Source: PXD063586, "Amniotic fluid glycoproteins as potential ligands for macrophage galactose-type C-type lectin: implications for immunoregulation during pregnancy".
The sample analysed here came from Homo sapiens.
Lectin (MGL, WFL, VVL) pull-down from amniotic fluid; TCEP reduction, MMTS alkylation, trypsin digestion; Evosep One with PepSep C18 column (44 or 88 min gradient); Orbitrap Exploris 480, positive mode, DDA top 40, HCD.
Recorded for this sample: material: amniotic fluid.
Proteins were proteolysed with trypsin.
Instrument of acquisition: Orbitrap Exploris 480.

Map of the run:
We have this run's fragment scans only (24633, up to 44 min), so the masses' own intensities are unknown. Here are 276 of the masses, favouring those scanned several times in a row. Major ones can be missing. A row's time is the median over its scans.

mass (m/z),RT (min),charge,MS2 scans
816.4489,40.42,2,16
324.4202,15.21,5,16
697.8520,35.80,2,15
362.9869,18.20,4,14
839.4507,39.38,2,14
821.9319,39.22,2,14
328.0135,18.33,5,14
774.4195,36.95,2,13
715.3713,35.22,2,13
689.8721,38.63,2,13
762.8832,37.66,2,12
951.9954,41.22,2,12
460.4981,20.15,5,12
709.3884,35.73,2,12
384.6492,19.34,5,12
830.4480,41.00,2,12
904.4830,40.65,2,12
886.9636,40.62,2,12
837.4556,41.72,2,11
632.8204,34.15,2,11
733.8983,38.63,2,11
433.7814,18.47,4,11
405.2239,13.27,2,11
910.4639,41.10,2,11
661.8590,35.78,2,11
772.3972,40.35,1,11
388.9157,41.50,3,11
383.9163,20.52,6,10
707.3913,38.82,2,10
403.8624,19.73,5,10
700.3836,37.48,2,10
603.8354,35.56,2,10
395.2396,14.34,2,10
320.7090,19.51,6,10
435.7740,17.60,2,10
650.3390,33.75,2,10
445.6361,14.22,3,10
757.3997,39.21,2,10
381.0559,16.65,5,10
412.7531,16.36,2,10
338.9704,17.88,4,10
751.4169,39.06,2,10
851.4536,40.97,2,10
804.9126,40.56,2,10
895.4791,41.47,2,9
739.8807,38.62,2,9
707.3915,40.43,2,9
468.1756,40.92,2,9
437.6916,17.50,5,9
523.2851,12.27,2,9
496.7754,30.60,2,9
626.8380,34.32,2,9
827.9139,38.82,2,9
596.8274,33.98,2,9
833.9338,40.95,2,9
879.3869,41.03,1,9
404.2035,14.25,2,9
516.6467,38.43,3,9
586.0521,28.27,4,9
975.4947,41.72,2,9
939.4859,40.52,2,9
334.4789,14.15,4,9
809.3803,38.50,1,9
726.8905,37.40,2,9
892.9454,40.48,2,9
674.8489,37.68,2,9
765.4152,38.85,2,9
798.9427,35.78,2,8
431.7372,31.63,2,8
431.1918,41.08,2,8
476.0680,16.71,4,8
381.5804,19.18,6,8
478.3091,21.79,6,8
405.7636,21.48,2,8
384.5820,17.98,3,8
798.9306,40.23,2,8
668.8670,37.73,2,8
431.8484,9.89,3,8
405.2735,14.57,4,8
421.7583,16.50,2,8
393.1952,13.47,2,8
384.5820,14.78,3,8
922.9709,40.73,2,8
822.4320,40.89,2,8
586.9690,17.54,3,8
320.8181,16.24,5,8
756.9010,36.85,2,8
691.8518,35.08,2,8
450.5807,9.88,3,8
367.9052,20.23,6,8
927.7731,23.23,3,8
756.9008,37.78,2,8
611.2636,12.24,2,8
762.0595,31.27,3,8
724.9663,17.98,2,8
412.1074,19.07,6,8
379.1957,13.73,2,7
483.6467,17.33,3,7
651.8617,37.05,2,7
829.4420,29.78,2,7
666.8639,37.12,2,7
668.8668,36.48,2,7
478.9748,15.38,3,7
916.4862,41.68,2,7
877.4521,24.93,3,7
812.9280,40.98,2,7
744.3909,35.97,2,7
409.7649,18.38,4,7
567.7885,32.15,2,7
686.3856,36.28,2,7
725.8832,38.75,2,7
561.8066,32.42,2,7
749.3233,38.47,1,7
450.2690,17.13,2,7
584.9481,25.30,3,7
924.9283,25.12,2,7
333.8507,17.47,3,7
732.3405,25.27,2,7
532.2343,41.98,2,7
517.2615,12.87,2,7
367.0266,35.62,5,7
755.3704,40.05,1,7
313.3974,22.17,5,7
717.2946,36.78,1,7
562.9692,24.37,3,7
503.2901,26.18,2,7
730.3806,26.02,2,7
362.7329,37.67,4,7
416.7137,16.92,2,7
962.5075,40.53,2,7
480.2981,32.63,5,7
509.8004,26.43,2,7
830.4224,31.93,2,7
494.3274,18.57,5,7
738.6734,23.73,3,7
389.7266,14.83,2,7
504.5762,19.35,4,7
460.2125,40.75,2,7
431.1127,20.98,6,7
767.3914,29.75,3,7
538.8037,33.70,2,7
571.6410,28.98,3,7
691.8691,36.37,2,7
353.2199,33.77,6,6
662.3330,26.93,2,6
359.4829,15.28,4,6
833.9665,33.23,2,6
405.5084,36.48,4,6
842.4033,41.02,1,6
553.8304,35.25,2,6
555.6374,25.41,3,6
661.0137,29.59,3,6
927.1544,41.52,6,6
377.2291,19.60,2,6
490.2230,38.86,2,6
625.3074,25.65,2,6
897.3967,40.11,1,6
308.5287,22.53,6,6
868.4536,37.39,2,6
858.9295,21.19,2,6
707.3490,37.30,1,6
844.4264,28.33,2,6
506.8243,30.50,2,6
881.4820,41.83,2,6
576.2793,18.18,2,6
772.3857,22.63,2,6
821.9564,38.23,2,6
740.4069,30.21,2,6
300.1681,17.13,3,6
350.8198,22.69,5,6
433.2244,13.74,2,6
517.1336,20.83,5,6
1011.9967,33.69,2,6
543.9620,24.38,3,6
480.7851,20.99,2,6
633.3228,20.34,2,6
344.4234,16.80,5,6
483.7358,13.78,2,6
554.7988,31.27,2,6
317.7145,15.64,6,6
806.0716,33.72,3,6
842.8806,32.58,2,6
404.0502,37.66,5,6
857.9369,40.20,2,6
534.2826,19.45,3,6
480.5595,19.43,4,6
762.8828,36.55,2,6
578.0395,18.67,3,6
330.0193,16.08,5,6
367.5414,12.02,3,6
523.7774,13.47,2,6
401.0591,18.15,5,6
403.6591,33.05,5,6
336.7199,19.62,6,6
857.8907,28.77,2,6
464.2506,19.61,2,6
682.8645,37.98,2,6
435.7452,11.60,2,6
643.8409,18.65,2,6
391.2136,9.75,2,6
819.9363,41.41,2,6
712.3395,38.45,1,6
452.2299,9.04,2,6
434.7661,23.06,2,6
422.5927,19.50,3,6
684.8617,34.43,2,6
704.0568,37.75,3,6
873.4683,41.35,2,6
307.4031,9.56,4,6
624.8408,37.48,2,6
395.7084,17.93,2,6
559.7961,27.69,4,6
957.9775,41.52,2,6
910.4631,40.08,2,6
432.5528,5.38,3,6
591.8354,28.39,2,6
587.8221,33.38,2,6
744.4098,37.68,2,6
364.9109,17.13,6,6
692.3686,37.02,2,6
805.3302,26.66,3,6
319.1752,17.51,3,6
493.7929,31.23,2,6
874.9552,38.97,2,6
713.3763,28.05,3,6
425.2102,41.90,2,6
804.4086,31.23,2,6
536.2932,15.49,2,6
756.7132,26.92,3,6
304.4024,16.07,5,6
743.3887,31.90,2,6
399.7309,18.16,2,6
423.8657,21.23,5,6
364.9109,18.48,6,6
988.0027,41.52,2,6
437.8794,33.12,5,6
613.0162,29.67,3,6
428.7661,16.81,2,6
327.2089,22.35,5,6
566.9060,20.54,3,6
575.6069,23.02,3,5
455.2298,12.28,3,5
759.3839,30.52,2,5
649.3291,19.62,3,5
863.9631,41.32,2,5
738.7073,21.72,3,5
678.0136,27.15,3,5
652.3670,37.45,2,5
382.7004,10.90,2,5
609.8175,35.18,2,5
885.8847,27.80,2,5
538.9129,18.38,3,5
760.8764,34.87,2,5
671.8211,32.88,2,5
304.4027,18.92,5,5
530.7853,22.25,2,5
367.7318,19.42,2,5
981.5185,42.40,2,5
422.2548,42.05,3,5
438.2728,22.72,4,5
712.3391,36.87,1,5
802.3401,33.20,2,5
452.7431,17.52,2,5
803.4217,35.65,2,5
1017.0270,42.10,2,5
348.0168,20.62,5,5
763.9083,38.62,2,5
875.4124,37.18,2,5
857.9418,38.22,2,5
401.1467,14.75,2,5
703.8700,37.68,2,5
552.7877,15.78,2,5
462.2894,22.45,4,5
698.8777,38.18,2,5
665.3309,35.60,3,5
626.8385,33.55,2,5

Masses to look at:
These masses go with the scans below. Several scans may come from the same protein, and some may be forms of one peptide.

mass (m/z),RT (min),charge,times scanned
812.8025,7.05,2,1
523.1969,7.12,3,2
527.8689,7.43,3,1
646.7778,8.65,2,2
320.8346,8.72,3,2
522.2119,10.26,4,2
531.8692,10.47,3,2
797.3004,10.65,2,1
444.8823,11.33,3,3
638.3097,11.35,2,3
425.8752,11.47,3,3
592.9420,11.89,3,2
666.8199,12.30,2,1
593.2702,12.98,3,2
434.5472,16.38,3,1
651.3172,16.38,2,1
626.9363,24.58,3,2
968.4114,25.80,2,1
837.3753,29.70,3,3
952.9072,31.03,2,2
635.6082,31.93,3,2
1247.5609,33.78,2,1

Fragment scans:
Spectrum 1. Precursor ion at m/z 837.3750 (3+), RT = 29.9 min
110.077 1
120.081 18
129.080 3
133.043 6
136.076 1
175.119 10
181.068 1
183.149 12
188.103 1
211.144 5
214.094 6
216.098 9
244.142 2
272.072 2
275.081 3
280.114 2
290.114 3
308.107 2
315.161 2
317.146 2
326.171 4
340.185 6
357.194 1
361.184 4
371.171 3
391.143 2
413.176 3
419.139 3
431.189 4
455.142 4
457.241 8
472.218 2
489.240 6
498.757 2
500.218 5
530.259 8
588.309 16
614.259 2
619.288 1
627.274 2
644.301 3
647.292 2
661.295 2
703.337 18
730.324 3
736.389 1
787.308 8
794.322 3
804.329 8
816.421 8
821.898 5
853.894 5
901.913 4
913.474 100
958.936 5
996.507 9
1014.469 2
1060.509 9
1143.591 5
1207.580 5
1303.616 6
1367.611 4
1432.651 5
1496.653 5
Candidate peptides:
#1 TNTNVNC(cam)PIEC(cam)FM(ox)PLDVQADR (0.99)
Protein: Fibronectin (FN1, P02751)
Interpreted peaks:
  120.081 immonium F
  133.043 immonium C(cam)
  175.119 y1
  183.149 internal PI-CO
  188.103 a2
  211.144 internal PI
  216.098 b2
  275.081 internal NC(cam)
  280.114 internal C(cam)F-CO
  308.107 internal C(cam)F
  317.146 b3
  326.171 internal PLD
  340.185 internal PIE
  361.184 y3
  413.176 b4-H2O
  431.189 b4
  455.142 internal C(cam)FM(ox)
  457.241 y8++
  472.218 y4-NH3
  489.240 y4
  500.218 internal C(cam)PIE
  530.259 b5
  588.309 y5
  627.274 b6-NH3
  644.301 b6
  703.337 y6
  787.308 b7-NH3
  794.322 internal PIEC(cam)FM(ox)
  804.329 b7
  816.421 y7
  821.898 y14-CH4SO++
  853.894 y14++
  913.474 y8
  996.507 y9-CH4SO
  1014.469 b9
  1060.509 y9
  1207.580 y10
  1303.616 y11-CH4SO
  1367.611 y11
  1432.651 y12-CH4SO
  1496.653 y12

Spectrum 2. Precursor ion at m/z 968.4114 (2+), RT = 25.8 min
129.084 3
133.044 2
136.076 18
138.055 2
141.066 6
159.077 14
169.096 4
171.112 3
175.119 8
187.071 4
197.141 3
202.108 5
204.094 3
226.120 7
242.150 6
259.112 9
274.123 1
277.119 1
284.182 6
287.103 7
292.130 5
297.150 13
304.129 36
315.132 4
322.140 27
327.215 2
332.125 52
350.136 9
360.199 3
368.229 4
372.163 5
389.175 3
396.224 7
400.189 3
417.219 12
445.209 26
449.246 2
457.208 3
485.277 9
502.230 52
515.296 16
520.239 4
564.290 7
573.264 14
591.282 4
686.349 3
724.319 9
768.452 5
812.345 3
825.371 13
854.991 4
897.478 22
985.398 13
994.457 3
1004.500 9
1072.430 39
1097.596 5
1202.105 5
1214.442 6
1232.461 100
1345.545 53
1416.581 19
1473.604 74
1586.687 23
Candidate peptides:
#1 E(cam)YLGAIC(cam)SC(cam)TC(cam)FGGQR (0.85)
Protein: Fibronectin (FN1, P02751)
Interpreted peaks:
  133.044 immonium C(cam)
  136.076 immonium Y
  159.077 a1
  171.112 internal LG
  175.119 y1
  242.150 internal LGA
  274.123 internal IC(cam)
  322.140 a2
  332.125 b2-H2O
  350.136 b2
  360.199 y3
  417.219 y4
  445.209 b3-H2O
  502.230 b4-H2O
  520.239 b4
  564.290 y5
  573.264 b5-H2O
  591.282 b5
  686.349 b6-H2O
  724.319 y6
  825.371 y7
  985.398 y8
  1072.430 y9
  1214.442 y10-H2O
  1232.461 y10
  1345.545 y11
  1416.581 y12
  1473.604 y13
  1586.687 y14

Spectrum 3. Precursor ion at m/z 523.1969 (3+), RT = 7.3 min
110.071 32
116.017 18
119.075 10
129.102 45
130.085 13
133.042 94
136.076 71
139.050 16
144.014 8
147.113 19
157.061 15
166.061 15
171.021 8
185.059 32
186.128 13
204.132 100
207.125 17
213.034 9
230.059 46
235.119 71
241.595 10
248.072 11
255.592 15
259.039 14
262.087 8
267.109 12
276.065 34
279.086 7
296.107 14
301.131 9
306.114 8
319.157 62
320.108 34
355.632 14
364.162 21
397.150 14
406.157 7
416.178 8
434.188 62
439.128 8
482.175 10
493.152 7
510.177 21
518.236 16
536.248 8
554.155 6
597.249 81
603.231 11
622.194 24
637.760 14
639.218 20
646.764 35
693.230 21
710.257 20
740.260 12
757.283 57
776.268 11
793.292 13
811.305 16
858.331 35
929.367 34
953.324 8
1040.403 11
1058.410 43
Candidate peptides:
#1 C(cam)DPHEATC(cam)YDDGK (0.99)
Protein: Fibronectin (FN1, P02751)
Interpreted peaks:
  110.071 immonium H
  129.102 y1-H2O
  130.085 y1-NH3
  133.042 a1
  136.076 immonium Y
  147.113 y1
  204.132 y2
  207.125 internal PH-CO
  235.119 internal PH
  248.072 a2
  255.592 b4++
  262.087 internal TC(cam)
  267.109 internal HE
  276.065 b2
  355.632 b6++
  364.162 internal PHE
  397.150 b7-H2O++
  406.157 b7++
  416.178 y4-H2O
  434.188 y4
  439.128 internal C(cam)YD
  510.177 b4
  536.248 internal PHEAT
  554.155 internal C(cam)YDD
  597.249 y5
  637.760 y11-H2O++
  639.218 b5
  646.764 y11++
  710.257 b6
  740.260 y6-NH3
  757.283 y6
  793.292 b7-H2O
  811.305 b7
  858.331 y7
  929.367 y8
  953.324 b8-H2O
  1040.403 y9-H2O
  1058.410 y9

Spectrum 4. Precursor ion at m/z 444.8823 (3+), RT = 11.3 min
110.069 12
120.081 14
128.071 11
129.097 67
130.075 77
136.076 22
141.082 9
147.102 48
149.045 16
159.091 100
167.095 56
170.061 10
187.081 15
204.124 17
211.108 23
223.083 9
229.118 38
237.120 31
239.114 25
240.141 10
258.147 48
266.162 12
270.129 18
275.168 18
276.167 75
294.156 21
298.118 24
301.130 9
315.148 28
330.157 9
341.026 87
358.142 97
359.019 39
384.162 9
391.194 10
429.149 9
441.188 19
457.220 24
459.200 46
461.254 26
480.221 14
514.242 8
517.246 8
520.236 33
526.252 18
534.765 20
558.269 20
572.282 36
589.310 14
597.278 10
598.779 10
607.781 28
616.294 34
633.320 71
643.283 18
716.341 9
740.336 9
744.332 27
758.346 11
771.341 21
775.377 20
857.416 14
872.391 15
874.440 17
Candidate peptides:
#1 TYH(cam)VGEQWQK (0.90)
Protein: Fibronectin (FN1, P02751)
Interpreted peaks:
  136.076 immonium Y
  159.091 immonium W
  237.120 a2
  258.147 y2-NH3
  275.168 y2
  441.188 b3-H2O
  457.220 internal YH(cam)V
  459.200 b3
  461.254 y3
  480.221 internal H(cam)VGE
  514.242 internal YH(cam)VG
  526.252 y8-NH3++
  534.765 y8++
  558.269 b4
  572.282 y4-NH3
  589.310 y4
  597.278 b5-H2O
  607.781 y9-NH3++
  616.294 y9++
  716.341 a6
  744.332 b6
  758.346 y6-NH3
  775.377 y6
  857.416 y7-NH3
  872.391 b7
  874.440 y7

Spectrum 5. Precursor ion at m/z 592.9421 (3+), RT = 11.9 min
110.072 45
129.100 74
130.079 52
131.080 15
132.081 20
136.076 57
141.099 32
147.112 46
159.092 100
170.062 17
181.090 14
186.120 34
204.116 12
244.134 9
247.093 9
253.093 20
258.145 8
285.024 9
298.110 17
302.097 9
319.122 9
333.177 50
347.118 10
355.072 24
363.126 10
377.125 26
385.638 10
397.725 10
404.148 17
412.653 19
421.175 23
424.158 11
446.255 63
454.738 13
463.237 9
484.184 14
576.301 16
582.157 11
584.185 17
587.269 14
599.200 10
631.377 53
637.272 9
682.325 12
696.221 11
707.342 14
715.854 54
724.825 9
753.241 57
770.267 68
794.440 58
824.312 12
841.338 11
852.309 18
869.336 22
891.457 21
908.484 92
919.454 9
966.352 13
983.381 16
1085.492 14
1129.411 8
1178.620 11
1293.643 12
Candidate peptides:
#1 WC(cam)HDNGVNYK(cam)IGEK (0.75)
Protein: Fibronectin (FN1, P02751), if the peptide is right
Interpreted peaks:
  110.072 immonium H
  136.076 immonium Y
  147.112 y1
  159.092 immonium W
  253.093 internal HD
  258.145 y2-H2O
  319.122 a2
  333.177 y3
  347.118 b2
  377.125 b6-NH3++
  385.638 b6++
  397.725 y6++
  424.158 internal HDNG
  587.269 p-NH3+++
  599.200 b4
  631.377 y5
  696.221 b5-NH3
  707.342 y12-NH3++
  715.854 y12++
  753.241 b6-NH3
  770.267 b6
  794.440 y6
  841.338 a7
  852.309 b7-NH3
  869.336 b7
  891.457 y7-NH3
  908.484 y7
  966.352 b8-NH3
  983.381 b8
  1129.411 b9-NH3
  1178.620 y10
  1293.643 y11

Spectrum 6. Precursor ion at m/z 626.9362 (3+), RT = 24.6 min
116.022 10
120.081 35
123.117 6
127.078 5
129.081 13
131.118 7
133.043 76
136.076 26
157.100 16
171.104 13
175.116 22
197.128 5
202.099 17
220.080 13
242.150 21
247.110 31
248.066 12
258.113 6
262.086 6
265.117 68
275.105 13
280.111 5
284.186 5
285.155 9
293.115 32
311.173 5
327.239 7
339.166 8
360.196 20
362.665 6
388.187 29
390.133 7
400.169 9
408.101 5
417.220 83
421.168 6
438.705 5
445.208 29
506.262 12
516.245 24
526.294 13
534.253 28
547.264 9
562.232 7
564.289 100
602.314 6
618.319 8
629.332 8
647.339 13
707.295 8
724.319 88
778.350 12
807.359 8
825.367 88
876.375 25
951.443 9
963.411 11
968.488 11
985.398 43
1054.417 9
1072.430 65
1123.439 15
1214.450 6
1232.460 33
Against scan 2, the neutral mass is about 57.02 Da lighter. Shared peaks include scan 2's y3, y4, y5, y6, y7, y8, y9 and y10. Moved by the same mass: scan 2's b2 to 293.115, b5 to 534.253.
Candidate peptides:
#1 EYLGAIC(cam)SC(cam)TC(cam)FGGQR (0.99)
Protein: Fibronectin (FN1, P02751)
Interpreted peaks:
  120.081 immonium F
  133.043 immonium C(cam)
  136.076 immonium Y
  242.150 internal LGA
  262.086 internal C(cam)T
  265.117 a2
  275.105 b2-H2O
  293.115 b2
  360.196 y3
  362.665 y6++
  388.187 b3-H2O
  408.101 internal C(cam)SC(cam)
  417.220 y4
  445.208 b4-H2O
  506.262 a5
  516.245 b5-H2O
  534.253 b5
  547.264 y5-NH3
  564.289 y5
  629.332 b6-H2O
  647.339 b6
  707.295 y6-NH3
  724.319 y6
  825.367 y7
  985.398 y8
  1072.430 y9
  1214.450 y10-H2O
  1232.460 y10

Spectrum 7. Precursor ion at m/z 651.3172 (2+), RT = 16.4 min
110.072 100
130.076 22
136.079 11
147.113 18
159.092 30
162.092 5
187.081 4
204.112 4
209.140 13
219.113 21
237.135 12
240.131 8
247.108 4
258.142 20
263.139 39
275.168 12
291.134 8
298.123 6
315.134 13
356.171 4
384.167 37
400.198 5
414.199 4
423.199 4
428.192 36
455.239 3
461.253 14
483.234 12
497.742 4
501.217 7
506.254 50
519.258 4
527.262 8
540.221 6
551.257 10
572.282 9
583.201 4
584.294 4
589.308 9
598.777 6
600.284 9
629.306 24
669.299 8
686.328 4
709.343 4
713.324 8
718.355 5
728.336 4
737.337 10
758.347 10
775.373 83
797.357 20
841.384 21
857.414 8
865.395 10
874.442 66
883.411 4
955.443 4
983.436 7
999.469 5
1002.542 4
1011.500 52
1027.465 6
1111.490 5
Against scan 4, this peptide measures about 31.01 Da lighter. Recurring here: that scan's y2, y3, y4, y6 and y7. Shifted by that mass: that scan's b3 to 428.192, b4 to 527.262, b6 to 713.324, b7 to 841.384.
Candidate peptides:
#1 (+26)-TYHVGEQWQK (0.85)
Protein: Fibronectin (FN1, P02751)
Interpreted peaks:
  110.072 immonium H
  147.113 y1
  159.092 immonium W
  209.140 internal HV-CO
  237.135 internal HV
  258.142 y2-NH3
  263.139 a2
  275.168 y2
  291.134 b2
  400.198 a3
  414.199 internal VGEQ
  423.199 internal HVGE
  428.192 b3
  461.253 y3
  497.742 y8-NH3++
  506.254 y8++
  527.262 b4
  572.282 y4-NH3
  589.308 y4
  713.324 b6
  718.355 y5
  758.347 y6-NH3
  775.373 y6
  841.384 b7
  857.414 y7-NH3
  874.442 y7
  999.469 a8
  1011.500 y8
  1027.465 b8

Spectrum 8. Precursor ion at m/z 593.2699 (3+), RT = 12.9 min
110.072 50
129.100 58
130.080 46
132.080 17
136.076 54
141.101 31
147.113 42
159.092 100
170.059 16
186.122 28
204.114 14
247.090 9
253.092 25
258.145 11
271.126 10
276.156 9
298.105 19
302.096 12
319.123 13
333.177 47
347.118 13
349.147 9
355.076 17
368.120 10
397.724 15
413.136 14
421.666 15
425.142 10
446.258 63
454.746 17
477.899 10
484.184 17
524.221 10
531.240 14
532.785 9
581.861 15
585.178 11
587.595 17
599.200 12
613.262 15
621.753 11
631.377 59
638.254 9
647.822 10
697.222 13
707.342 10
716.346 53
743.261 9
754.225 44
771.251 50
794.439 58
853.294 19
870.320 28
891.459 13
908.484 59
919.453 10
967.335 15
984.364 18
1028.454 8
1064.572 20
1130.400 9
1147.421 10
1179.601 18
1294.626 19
Candidate peptides:
#1 WC(cam)HDNGVNYK(cm)IGEK (0.55)
Protein: Fibronectin (FN1, P02751), if the peptide is right
Interpreted peaks:
  110.072 immonium H
  136.076 immonium Y
  147.113 y1
  159.092 immonium W
  258.145 y2-H2O
  276.156 y2
  319.123 a2
  333.177 y3
  347.118 b2
  446.258 y4
  477.899 y12+++
  484.184 b3
  531.240 y13+++
  587.595 p-NH3+++
  599.200 b4
  647.822 y11++
  707.342 y12-H2O++
  716.346 y12++
  891.459 y7-H2O
  1179.601 y10
  1294.626 y11

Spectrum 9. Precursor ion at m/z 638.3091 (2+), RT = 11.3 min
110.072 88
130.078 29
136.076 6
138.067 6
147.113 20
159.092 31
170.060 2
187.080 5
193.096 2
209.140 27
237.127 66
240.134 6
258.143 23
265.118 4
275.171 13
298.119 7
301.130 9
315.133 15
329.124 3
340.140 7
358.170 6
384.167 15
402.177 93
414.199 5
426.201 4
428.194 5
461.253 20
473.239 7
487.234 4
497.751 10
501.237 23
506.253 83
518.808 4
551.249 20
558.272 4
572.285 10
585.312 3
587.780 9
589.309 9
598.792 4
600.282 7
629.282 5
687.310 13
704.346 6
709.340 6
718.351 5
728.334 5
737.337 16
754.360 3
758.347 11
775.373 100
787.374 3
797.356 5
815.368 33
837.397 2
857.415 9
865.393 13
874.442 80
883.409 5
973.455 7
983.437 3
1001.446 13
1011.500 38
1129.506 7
Relative to scan 4, the neutral mass is about 57.02 Da lighter. Shared peaks include that scan's y2, y3, y4, y6 and y7. Moved by the same mass, divided by the ion's charge: scan 4's b3 to 402.177, b6 to 687.310, b7 to 815.368, y8++ to 506.253, y9++ to 587.780.
Candidate peptides:
#1 TYHVGEQWQK (0.99)
Protein: Fibronectin (FN1, P02751)
Interpreted peaks:
  110.072 immonium H
  136.076 immonium Y
  147.113 y1
  159.092 immonium W
  258.143 y2-NH3
  265.118 b2
  275.171 y2
  301.130 internal YH
  315.133 internal GEQ
  384.167 b3-H2O
  402.177 b3
  414.199 internal VGEQ
  461.253 y3
  506.253 y8++
  558.272 b5
  572.285 y4-NH3
  587.780 y9++
  589.309 y4
  687.310 b6
  718.351 y5
  758.347 y6-NH3
  775.373 y6
  787.374 a7
  797.356 b7-H2O
  815.368 b7
  857.415 y7-NH3
  874.442 y7
  973.455 a8
  983.437 b8-H2O
  1001.446 b8
  1011.500 y8
  1129.506 b9

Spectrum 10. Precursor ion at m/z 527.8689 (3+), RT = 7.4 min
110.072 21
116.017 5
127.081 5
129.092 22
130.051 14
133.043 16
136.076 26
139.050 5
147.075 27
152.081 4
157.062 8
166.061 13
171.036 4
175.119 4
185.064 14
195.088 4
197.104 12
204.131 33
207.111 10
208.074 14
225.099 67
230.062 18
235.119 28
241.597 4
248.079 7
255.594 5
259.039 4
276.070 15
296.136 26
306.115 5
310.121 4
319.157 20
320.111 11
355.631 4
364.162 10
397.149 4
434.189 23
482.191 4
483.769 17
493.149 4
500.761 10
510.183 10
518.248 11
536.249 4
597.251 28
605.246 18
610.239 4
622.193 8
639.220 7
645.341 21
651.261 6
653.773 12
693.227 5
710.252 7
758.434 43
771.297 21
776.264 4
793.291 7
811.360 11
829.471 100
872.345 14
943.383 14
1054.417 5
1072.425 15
Relative to scan 3, the neutral mass is about 14.02 Da heavier. Shared peaks include scan 3's b4, b4++, b5, b6, b6++, y2, y4 and y5. Shifted by that mass, divided by the ion's charge: that scan's y6 to 771.297, y7 to 872.345, y8 to 943.383, y9 to 1072.425, y11++ to 653.773.
Candidate peptides:
#1 C(cam)DPHEATC(pam)YDDGK (0.90)
Protein: Fibronectin (FN1, P02751)
Interpreted peaks:
  110.072 immonium H
  133.043 a1
  136.076 immonium Y
  204.131 y2
  255.594 b4++
  319.157 y3
  320.111 b5++
  355.631 b6++
  364.162 internal PHE
  397.149 b7-H2O++
  434.189 y4
  510.183 b4
  536.249 internal PHEAT
  597.251 y5
  605.246 y10++
  639.220 b5
  653.773 y11++
  710.252 b6
  771.297 y6
  793.291 b7-H2O
  872.345 y7
  943.383 y8
  1054.417 y9-H2O
  1072.425 y9

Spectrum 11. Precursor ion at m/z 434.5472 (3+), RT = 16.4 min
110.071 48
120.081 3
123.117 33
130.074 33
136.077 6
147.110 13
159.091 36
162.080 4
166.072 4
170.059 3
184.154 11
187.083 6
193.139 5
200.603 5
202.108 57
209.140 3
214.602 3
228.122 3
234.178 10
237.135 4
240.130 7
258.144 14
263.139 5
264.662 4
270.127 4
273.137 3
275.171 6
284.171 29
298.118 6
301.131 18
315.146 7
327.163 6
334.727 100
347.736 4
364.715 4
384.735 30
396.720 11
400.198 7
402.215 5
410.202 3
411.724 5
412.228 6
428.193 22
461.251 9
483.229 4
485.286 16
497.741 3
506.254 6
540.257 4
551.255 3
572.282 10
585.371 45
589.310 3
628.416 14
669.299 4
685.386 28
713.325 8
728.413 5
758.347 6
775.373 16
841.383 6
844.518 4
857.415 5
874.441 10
Same neutral mass as scan 7, in a different charge state and at about the same time. Recurring here: scan 7's b7, y1, y2, y3, y4, y6, y7 and y8++.
Candidate peptides:
#1 (+26)-TYHVGEQWQK (0.85)
Protein: Fibronectin (FN1, P02751)
Interpreted peaks:
  110.071 immonium H
  136.077 immonium Y
  147.110 y1
  159.091 immonium W
  214.602 b3++
  258.144 y2-NH3
  263.139 a2
  275.171 y2
  400.198 a3
  428.193 b3
  461.251 y3
  497.741 y8-NH3++
  506.254 y8++
  572.282 y4-NH3
  589.310 y4
  713.325 b6
  758.347 y6-NH3
  775.373 y6
  841.383 b7
  857.415 y7-NH3
  874.441 y7

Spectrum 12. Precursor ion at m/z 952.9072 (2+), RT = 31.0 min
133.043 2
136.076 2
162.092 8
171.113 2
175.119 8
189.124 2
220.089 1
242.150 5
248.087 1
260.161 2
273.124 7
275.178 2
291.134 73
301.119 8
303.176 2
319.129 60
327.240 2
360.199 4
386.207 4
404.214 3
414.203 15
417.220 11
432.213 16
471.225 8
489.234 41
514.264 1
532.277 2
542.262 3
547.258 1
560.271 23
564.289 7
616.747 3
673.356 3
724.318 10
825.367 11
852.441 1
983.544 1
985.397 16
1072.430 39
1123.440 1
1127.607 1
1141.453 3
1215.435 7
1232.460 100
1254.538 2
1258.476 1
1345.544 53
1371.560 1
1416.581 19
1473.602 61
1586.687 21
Relative to scan 6, the neutral mass is about 26.01 Da heavier. Recurring here: scan 6's y3, y4, y5, y6, y7, y8, y9 and y10. Moved by the same mass: that scan's b2 to 319.129, b5 to 560.271, b6 to 673.356.
Candidate peptides:
#1 (+26)-EYLGAIC(cam)SC(cam)TC(cam)FGGQR (0.80)
Protein: Fibronectin (FN1, P02751), if the peptide is right
Interpreted peaks:
  133.043 immonium C(cam)
  136.076 immonium Y
  171.113 internal LG
  175.119 y1
  242.150 internal LGA
  291.134 a2
  301.119 b2-H2O
  303.176 y2
  319.129 b2
  360.199 y3
  404.214 a3
  414.203 b3-H2O
  417.220 y4
  432.213 b3
  471.225 b4-H2O
  489.234 b4
  532.277 a5
  542.262 b5-H2O
  547.258 y5-NH3
  560.271 b5
  564.289 y5
  673.356 b6
  724.318 y6
  825.367 y7
  985.397 y8
  1072.430 y9
  1215.435 y10-NH3
  1232.460 y10
  1345.544 y11
  1416.581 y12
  1473.602 y13
  1586.687 y14

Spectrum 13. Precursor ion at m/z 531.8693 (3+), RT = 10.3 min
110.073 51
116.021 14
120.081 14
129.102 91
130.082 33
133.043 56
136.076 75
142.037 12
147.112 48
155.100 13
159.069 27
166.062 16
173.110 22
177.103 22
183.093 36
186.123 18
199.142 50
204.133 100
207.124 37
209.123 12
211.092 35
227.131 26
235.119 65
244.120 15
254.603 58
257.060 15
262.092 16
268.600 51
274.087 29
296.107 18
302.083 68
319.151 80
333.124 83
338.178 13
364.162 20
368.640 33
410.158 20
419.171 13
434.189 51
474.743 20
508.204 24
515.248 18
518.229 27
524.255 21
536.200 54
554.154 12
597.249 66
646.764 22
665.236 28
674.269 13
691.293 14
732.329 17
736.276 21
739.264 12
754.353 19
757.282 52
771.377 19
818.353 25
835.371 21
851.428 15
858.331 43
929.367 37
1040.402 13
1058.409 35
Relative to scan 3, the neutral mass is about 26.02 Da heavier. Recurring here: that scan's y2, y4, y5, y6, y7, y8, y9 and y11++. Shifted by that mass, divided by the ion's charge: that scan's b2 to 302.083, b4++ to 268.600, b5 to 665.236, b6 to 736.276, b6++ to 368.640.
Candidate peptides:
#1 (+26)-C(cam)DPHEATC(cam)YDDGK (0.90)
Protein: Fibronectin (FN1, P02751)
Interpreted peaks:
  110.073 immonium H
  129.102 y1-H2O
  133.043 immonium C(cam)
  136.076 immonium Y
  147.112 y1
  186.123 y2-H2O
  204.133 y2
  207.124 internal PH-CO
  235.119 internal PH
  268.600 b4++
  274.087 a2
  302.083 b2
  333.124 b5++
  364.162 internal PHE
  368.640 b6++
  410.158 b7-H2O++
  434.189 y4
  554.154 internal C(cam)YDD
  597.249 y5
  646.764 y11++
  665.236 b5
  736.276 b6
  739.264 y6-H2O
  757.282 y6
  858.331 y7
  929.367 y8
  1040.402 y9-H2O
  1058.409 y9

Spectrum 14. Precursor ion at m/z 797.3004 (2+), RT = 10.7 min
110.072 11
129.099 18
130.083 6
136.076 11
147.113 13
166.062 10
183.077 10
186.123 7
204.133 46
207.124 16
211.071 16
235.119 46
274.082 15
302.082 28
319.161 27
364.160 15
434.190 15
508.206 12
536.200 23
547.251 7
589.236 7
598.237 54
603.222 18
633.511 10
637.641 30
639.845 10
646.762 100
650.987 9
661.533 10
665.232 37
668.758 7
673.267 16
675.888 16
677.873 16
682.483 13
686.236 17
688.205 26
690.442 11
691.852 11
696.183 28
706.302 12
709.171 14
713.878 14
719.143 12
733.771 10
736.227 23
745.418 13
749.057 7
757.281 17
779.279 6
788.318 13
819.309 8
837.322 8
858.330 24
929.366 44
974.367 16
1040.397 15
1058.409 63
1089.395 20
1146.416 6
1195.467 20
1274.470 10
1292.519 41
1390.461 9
Same neutral mass as scan 13, in a different charge state and at about the same time. The peaks in common include that scan's y1, y2, y4, y6, y7, y8, y9 and y11++.
Candidate peptides:
#1 (+26)-C(cam)DPHEATC(cam)YDDGK (0.90)
Protein: Fibronectin (FN1, P02751)
Interpreted peaks:
  110.072 immonium H
  136.076 immonium Y
  147.113 y1
  186.123 y2-H2O
  204.133 y2
  207.124 internal PH-CO
  235.119 internal PH
  274.082 a2
  302.082 b2
  319.161 y3
  364.160 internal PHE
  434.190 y4
  589.236 y10-H2O++
  598.237 y10++
  646.762 y11++
  665.232 b5
  757.281 y6
  819.309 b7-H2O
  837.322 b7
  858.330 y7
  929.366 y8
  1040.397 y9-H2O
  1058.409 y9
  1195.467 y10
  1292.519 y11
  1390.461 b11

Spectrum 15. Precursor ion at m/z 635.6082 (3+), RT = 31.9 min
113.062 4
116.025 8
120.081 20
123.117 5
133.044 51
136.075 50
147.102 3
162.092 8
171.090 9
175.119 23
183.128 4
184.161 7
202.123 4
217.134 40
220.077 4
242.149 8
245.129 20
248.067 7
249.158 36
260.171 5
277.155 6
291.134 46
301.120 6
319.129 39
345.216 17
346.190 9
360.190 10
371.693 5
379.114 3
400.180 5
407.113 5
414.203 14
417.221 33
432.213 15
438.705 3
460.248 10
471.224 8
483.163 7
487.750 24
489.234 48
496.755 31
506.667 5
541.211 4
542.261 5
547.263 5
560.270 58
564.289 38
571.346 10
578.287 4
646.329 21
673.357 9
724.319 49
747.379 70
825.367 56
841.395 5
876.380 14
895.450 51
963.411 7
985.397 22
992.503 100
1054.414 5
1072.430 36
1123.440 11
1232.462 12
Relative to scan 6, this peptide measures about 26.02 Da heavier. Shared peaks include that scan's y4, y5, y6, y7, y8, y9 and y10. Moved by the same mass: scan 6's b2 to 319.129, b5 to 560.270, b6 to 673.357.
Candidate peptides:
#1 (+26)-EYLGAIC(cam)SC(cam)TC(cam)FGGQR (0.85)
Protein: Fibronectin (FN1, P02751)
Interpreted peaks:
  120.081 immonium F
  133.044 immonium C(cam)
  136.075 immonium Y
  175.119 y1
  242.149 internal LGA
  249.158 internal YL-CO
  277.155 internal YL
  291.134 a2
  301.120 b2-H2O
  319.129 b2
  414.203 b3-H2O
  417.221 y4
  432.213 b3
  471.224 b4-H2O
  489.234 b4
  542.261 b5-H2O
  547.263 y5-NH3
  560.270 b5
  564.289 y5
  673.357 b6
  724.319 y6
  825.367 y7
  985.397 y8
  1054.414 y9-H2O
  1072.430 y9
  1232.462 y10

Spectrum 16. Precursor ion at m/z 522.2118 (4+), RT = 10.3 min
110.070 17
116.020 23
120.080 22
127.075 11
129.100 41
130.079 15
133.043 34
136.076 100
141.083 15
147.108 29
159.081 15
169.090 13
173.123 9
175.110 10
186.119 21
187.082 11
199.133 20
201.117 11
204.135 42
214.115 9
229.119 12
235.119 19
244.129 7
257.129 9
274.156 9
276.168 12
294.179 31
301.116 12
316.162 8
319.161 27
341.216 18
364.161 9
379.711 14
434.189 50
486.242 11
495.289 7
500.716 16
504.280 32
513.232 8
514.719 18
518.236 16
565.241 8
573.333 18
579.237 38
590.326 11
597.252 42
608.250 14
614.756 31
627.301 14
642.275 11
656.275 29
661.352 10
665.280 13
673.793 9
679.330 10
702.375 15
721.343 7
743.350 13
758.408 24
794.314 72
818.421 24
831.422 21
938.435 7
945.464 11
Candidate peptides:
#1 (cam)-GEFKC(cam)DPHEATC(cam)YDDGK (0.35)
#2 GEFK(cam)C(cam)DPHEATC(cam)YDDGK (0.25)
#3 GE(cam)FKC(cam)DPHEATC(cam)YDDGK (0.05)
Protein: Fibronectin (FN1, P02751), if the peptide is right
Interpreted peaks, assuming the first:
  110.070 immonium H
  120.080 immonium F
  133.043 immonium C(cam)
  136.076 immonium Y
  204.135 y2
  319.161 y3
  364.161 internal PHE
  434.189 y4
  514.719 b8++
  565.241 internal EFKC(cam)
  579.237 b9++
  597.252 y5
  614.756 b10++
  656.275 b11-H2O++
  665.280 b11++
  794.314 b6

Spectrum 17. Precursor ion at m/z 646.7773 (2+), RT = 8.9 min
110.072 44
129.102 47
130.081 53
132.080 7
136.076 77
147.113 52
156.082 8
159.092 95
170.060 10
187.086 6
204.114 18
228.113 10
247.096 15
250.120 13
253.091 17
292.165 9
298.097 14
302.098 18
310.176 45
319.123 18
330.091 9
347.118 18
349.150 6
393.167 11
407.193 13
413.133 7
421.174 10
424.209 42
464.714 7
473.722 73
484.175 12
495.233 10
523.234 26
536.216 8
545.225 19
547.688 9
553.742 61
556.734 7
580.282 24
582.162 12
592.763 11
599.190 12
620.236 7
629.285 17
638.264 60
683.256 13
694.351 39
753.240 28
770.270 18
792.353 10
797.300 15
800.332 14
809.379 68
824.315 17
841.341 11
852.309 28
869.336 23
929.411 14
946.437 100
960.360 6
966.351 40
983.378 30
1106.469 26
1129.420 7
Candidate peptides:
#1 WC(cam)HDNGVNYK (0.99)
Protein: Fibronectin (FN1, P02751)
Interpreted peaks:
  110.072 immonium H
  129.102 y1-H2O
  136.076 immonium Y
  147.113 y1
  159.092 immonium W
  253.091 internal HD
  292.165 y2-H2O
  298.097 internal C(cam)H
  310.176 y2
  319.123 a2
  347.118 b2
  407.193 y3-NH3
  464.714 y8-H2O++
  473.722 y8++
  484.175 b3
  545.225 y9-NH3++
  553.742 y9++
  638.264 p-NH3++
  694.351 y6
  753.240 b6-NH3
  770.270 b6
  792.353 y7-NH3
  809.379 y7
  841.341 a7
  852.309 b7-NH3
  869.336 b7
  929.411 y8-NH3
  946.437 y8
  966.351 b8-NH3
  983.378 b8
  1106.469 y9
  1129.420 b9-NH3

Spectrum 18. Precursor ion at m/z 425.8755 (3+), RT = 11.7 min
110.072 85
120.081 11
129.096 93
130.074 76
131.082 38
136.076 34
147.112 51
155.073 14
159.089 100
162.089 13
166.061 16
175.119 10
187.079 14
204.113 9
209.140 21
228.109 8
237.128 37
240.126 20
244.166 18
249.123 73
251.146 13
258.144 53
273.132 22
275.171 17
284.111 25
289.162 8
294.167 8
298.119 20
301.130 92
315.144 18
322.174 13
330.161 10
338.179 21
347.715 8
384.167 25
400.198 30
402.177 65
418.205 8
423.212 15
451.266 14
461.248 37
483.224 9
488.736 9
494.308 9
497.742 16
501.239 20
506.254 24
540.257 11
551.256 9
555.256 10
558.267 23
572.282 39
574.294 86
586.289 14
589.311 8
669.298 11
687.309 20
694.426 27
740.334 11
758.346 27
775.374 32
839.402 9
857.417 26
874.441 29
The same neutral mass as scan 9, at another charge and at about the same time. Recurring here: that scan's b6, y1, y2, y3, y4, y6, y7 and y8++.
Candidate peptides:
#1 TYHVGEQWQK (0.99)
Protein: Fibronectin (FN1, P02751)
Interpreted peaks:
  110.072 immonium H
  136.076 immonium Y
  147.112 y1
  159.089 immonium W
  258.144 y2-NH3
  275.171 y2
  301.130 internal YH
  315.144 internal QW
  384.167 b3-H2O
  400.198 internal YHV
  402.177 b3
  461.248 y3
  497.742 y8-NH3++
  506.254 y8++
  540.257 b5-H2O
  558.267 b5
  572.282 y4-NH3
  589.311 y4
  669.298 b6-H2O
  687.309 b6
  758.346 y6-NH3
  775.374 y6
  857.417 y7-NH3
  874.441 y7

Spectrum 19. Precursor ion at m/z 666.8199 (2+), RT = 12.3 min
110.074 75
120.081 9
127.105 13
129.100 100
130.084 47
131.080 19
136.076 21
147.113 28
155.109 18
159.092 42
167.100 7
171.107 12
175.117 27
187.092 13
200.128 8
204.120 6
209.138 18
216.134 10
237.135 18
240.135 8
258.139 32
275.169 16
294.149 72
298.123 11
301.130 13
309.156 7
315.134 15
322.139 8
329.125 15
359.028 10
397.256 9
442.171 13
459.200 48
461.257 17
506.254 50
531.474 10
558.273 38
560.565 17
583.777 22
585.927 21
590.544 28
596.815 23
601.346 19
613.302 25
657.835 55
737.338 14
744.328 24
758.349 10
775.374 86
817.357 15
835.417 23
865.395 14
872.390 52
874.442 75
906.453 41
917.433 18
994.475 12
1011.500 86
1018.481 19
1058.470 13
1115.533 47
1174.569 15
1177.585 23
Same neutral mass as scan 4, in a different charge state. A modification may sit on another residue here, which would move the fragments between the two sites. Shared peaks include that scan's b3, b4, b6, b7, y2, y6 and y7.
Candidate peptides:
#1 (cam)-TYHVGEQWQK (0.85)
Protein: Fibronectin (FN1, P02751)
Interpreted peaks:
  110.074 immonium H
  130.084 y1-NH3
  131.080 a1
  136.076 immonium Y
  147.113 y1
  159.092 immonium W
  209.138 internal HV-CO
  237.135 internal HV
  275.169 y2
  294.149 a2
  301.130 internal YH
  322.139 b2
  459.200 b3
  506.254 y8++
  558.273 b4
  744.328 b6
  758.349 y6-NH3
  775.374 y6
  872.390 b7
  874.442 y7
  994.475 y8-NH3
  1011.500 y8
  1058.470 b8
  1174.569 y9

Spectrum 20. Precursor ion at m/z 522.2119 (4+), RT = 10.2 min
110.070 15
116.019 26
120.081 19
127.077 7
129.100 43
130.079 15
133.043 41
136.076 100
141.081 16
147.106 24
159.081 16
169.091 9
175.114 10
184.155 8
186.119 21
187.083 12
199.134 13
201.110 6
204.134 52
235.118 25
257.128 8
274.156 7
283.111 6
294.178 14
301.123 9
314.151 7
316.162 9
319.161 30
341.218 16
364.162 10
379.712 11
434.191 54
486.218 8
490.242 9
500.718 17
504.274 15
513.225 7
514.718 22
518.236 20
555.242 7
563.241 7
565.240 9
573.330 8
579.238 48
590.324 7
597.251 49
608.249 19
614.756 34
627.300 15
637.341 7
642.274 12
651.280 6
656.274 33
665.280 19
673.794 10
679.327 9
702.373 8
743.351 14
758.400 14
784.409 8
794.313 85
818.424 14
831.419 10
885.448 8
Candidate peptides:
#1 (cam)-GEFKC(cam)DPHEATC(cam)YDDGK (0.30)
#2 GEFK(cam)C(cam)DPHEATC(cam)YDDGK (0.25)
#3 GE(cam)FKC(cam)DPHEATC(cam)YDDGK (0.05)
#4 GEFKC(cam)D(cam)PHEATC(cam)YDDGK (0.05)
Protein: Fibronectin (FN1, P02751), if the peptide is right
Interpreted peaks, assuming the first:
  110.070 immonium H
  120.081 immonium F
  133.043 immonium C(cam)
  136.076 immonium Y
  204.134 y2
  235.118 internal PH
  319.161 y3
  364.162 internal PHE
  434.191 y4
  514.718 b8++
  565.240 internal EFKC(cam)
  579.238 b9++
  597.251 y5
  614.756 b10++
  656.274 b11-H2O++
  665.280 b11++
  794.313 b6

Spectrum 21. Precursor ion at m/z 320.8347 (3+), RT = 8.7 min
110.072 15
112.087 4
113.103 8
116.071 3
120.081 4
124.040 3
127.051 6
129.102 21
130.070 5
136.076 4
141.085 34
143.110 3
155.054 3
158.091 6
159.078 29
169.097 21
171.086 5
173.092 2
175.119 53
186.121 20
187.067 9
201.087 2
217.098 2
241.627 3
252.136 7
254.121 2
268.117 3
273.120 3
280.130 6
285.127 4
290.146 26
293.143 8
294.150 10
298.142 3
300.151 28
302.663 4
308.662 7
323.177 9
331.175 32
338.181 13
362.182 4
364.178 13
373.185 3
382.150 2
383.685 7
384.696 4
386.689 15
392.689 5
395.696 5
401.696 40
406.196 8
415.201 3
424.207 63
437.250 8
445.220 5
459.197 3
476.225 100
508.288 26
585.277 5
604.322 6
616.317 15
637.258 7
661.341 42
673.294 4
Candidate peptides:
#1 IGEK(cam)WDR (0.70)
#2 IGE(cam)KWDR (0.05)
Protein: Fibronectin (FN1, P02751), if the peptide is right
Interpreted peaks, assuming the first:
  112.087 immonium R-NH3
  158.091 y1-NH3
  175.119 y1
  273.120 y2-NH3
  290.146 y2
  331.175 y4++
  386.689 y5-H2O++
  395.696 y5++
  415.201 y6-H2O++
  424.207 y6++
  459.197 y3-NH3
  476.225 y3
  661.341 y4

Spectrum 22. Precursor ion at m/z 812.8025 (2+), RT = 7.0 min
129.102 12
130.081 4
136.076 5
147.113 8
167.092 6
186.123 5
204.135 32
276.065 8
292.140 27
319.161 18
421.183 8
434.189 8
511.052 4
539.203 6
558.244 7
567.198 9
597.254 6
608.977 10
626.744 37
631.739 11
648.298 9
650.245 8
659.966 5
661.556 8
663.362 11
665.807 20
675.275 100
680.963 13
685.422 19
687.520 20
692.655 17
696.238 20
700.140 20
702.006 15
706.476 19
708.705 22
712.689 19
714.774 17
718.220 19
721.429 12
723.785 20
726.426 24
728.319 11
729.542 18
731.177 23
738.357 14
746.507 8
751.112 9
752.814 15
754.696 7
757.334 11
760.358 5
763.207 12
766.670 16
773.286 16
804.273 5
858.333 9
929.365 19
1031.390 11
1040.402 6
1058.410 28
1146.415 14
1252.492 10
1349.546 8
Against scan 3, the neutral mass is about 57.02 Da heavier. The peaks in common include that scan's b2, y1, y2, y4, y5, y7, y8 and y9. Shifted by that mass, divided by the ion's charge: scan 3's b4 to 567.198, b5 to 696.238, y11++ to 675.275.
Candidate peptides:
#1 C(cam)DPH(cam)EATC(cam)YDDGK (0.90)
Protein: Fibronectin (FN1, P02751)
Interpreted peaks:
  129.102 y1-H2O
  136.076 immonium Y
  147.113 y1
  186.123 y2-H2O
  204.135 y2
  276.065 b2
  319.161 y3
  421.183 internal PH(cam)E
  434.189 y4
  539.203 a4
  567.198 b4
  597.254 y5
  626.744 y10++
  675.275 y11++
  696.238 b5
  723.785 y12-H2O++
  858.333 y7
  929.365 y8
  1040.402 y9-H2O
  1058.410 y9
  1252.492 y10
  1349.546 y11

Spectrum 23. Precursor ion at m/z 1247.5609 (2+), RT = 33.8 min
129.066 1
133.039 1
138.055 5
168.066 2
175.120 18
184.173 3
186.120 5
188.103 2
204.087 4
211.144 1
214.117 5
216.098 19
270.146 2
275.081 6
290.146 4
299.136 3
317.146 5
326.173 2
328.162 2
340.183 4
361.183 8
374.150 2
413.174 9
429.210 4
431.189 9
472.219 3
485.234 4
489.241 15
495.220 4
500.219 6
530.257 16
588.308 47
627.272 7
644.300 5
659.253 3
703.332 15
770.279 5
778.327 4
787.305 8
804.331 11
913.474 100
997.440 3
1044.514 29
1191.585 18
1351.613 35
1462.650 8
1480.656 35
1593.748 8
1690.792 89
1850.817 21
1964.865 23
Against scan 1, the neutral mass is about 16.00 Da lighter. Recurring here: scan 1's b6, b7, y1, y3, y4, y5, y6 and y8. Moved by the same mass: scan 1's y9 to 1044.514, y10 to 1191.585, y11 to 1351.613, y12 to 1480.656.
Candidate peptides:
#1 TNTNVNC(cam)PIEC(cam)FMPLDVQADR (0.99)
Protein: Fibronectin (FN1, P02751)
Interpreted peaks:
  175.120 y1
  188.103 a2
  211.144 internal PI
  214.117 internal NV
  216.098 b2
  275.081 internal NC(cam)
  290.146 y2
  299.136 b3-H2O
  317.146 b3
  326.173 internal PLD
  328.162 internal NVN
  361.183 y3
  374.150 internal VNC(cam)
  413.174 b4-H2O
  429.210 internal NTNV
  431.189 b4
  472.219 y4-NH3
  489.241 y4
  500.219 internal C(cam)PIE
  530.257 b5
  588.308 y5
  627.272 b6-NH3
  644.300 b6
  703.332 y6
  778.327 internal PIEC(cam)FM
  787.305 b7-NH3
  804.331 b7
  913.474 y8
  997.440 b9-NH3
  1044.514 y9
  1191.585 y10
  1351.613 y11
  1462.650 y12-H2O
  1480.656 y12
  1593.748 y13
  1690.792 y14
  1850.817 y15
  1964.865 y16

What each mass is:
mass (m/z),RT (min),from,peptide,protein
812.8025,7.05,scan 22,C(cam)DPH(cam)EATC(cam)YDDGK,FN1
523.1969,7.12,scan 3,C(cam)DPHEATC(cam)YDDGK,FN1
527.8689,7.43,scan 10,C(cam)DPHEATC(pam)YDDGK,FN1
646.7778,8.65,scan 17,WC(cam)HDNGVNYK,FN1
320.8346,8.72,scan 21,IGEK(cam)WDR (uncertain),"FN1, if the peptide is right"
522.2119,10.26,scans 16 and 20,(cam)-GEFKC(cam)DPHEATC(cam)YDDGK (only a guess),"FN1, if the peptide is right"
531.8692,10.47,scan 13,(+26)-C(cam)DPHEATC(cam)YDDGK,FN1
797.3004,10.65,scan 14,(+26)-C(cam)DPHEATC(cam)YDDGK,FN1
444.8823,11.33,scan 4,TYH(cam)VGEQWQK,FN1
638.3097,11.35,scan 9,TYHVGEQWQK,FN1
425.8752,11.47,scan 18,TYHVGEQWQK,FN1
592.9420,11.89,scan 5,WC(cam)HDNGVNYK(cam)IGEK (uncertain),"FN1, if the peptide is right"
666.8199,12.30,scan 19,(cam)-TYHVGEQWQK,FN1
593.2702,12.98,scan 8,WC(cam)HDNGVNYK(cm)IGEK (uncertain),"FN1, if the peptide is right"
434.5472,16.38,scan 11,(+26)-TYHVGEQWQK,FN1
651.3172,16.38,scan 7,(+26)-TYHVGEQWQK,FN1
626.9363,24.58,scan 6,EYLGAIC(cam)SC(cam)TC(cam)FGGQR,FN1
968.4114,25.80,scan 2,E(cam)YLGAIC(cam)SC(cam)TC(cam)FGGQR,FN1
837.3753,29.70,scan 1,TNTNVNC(cam)PIEC(cam)FM(ox)PLDVQADR,FN1
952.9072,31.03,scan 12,(+26)-EYLGAIC(cam)SC(cam)TC(cam)FGGQR (uncertain),"FN1, if the peptide is right"
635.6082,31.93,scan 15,(+26)-EYLGAIC(cam)SC(cam)TC(cam)FGGQR,FN1
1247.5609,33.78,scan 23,TNTNVNC(cam)PIEC(cam)FMPLDVQADR,FN1

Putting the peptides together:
- Scans 1, 2, 3, 4, 6, 7, 9, 10, 11, 13, 14, 15, 17, 18, 19, 22 and 23: 5 peptides of Fibronectin (FN1, P02751). These scans cover residues 2341-2350, 2379-2417 and 2452-2472 of its 2477 residues. Scans 5, 8, 12, 16, 20 and 21 may belong here too.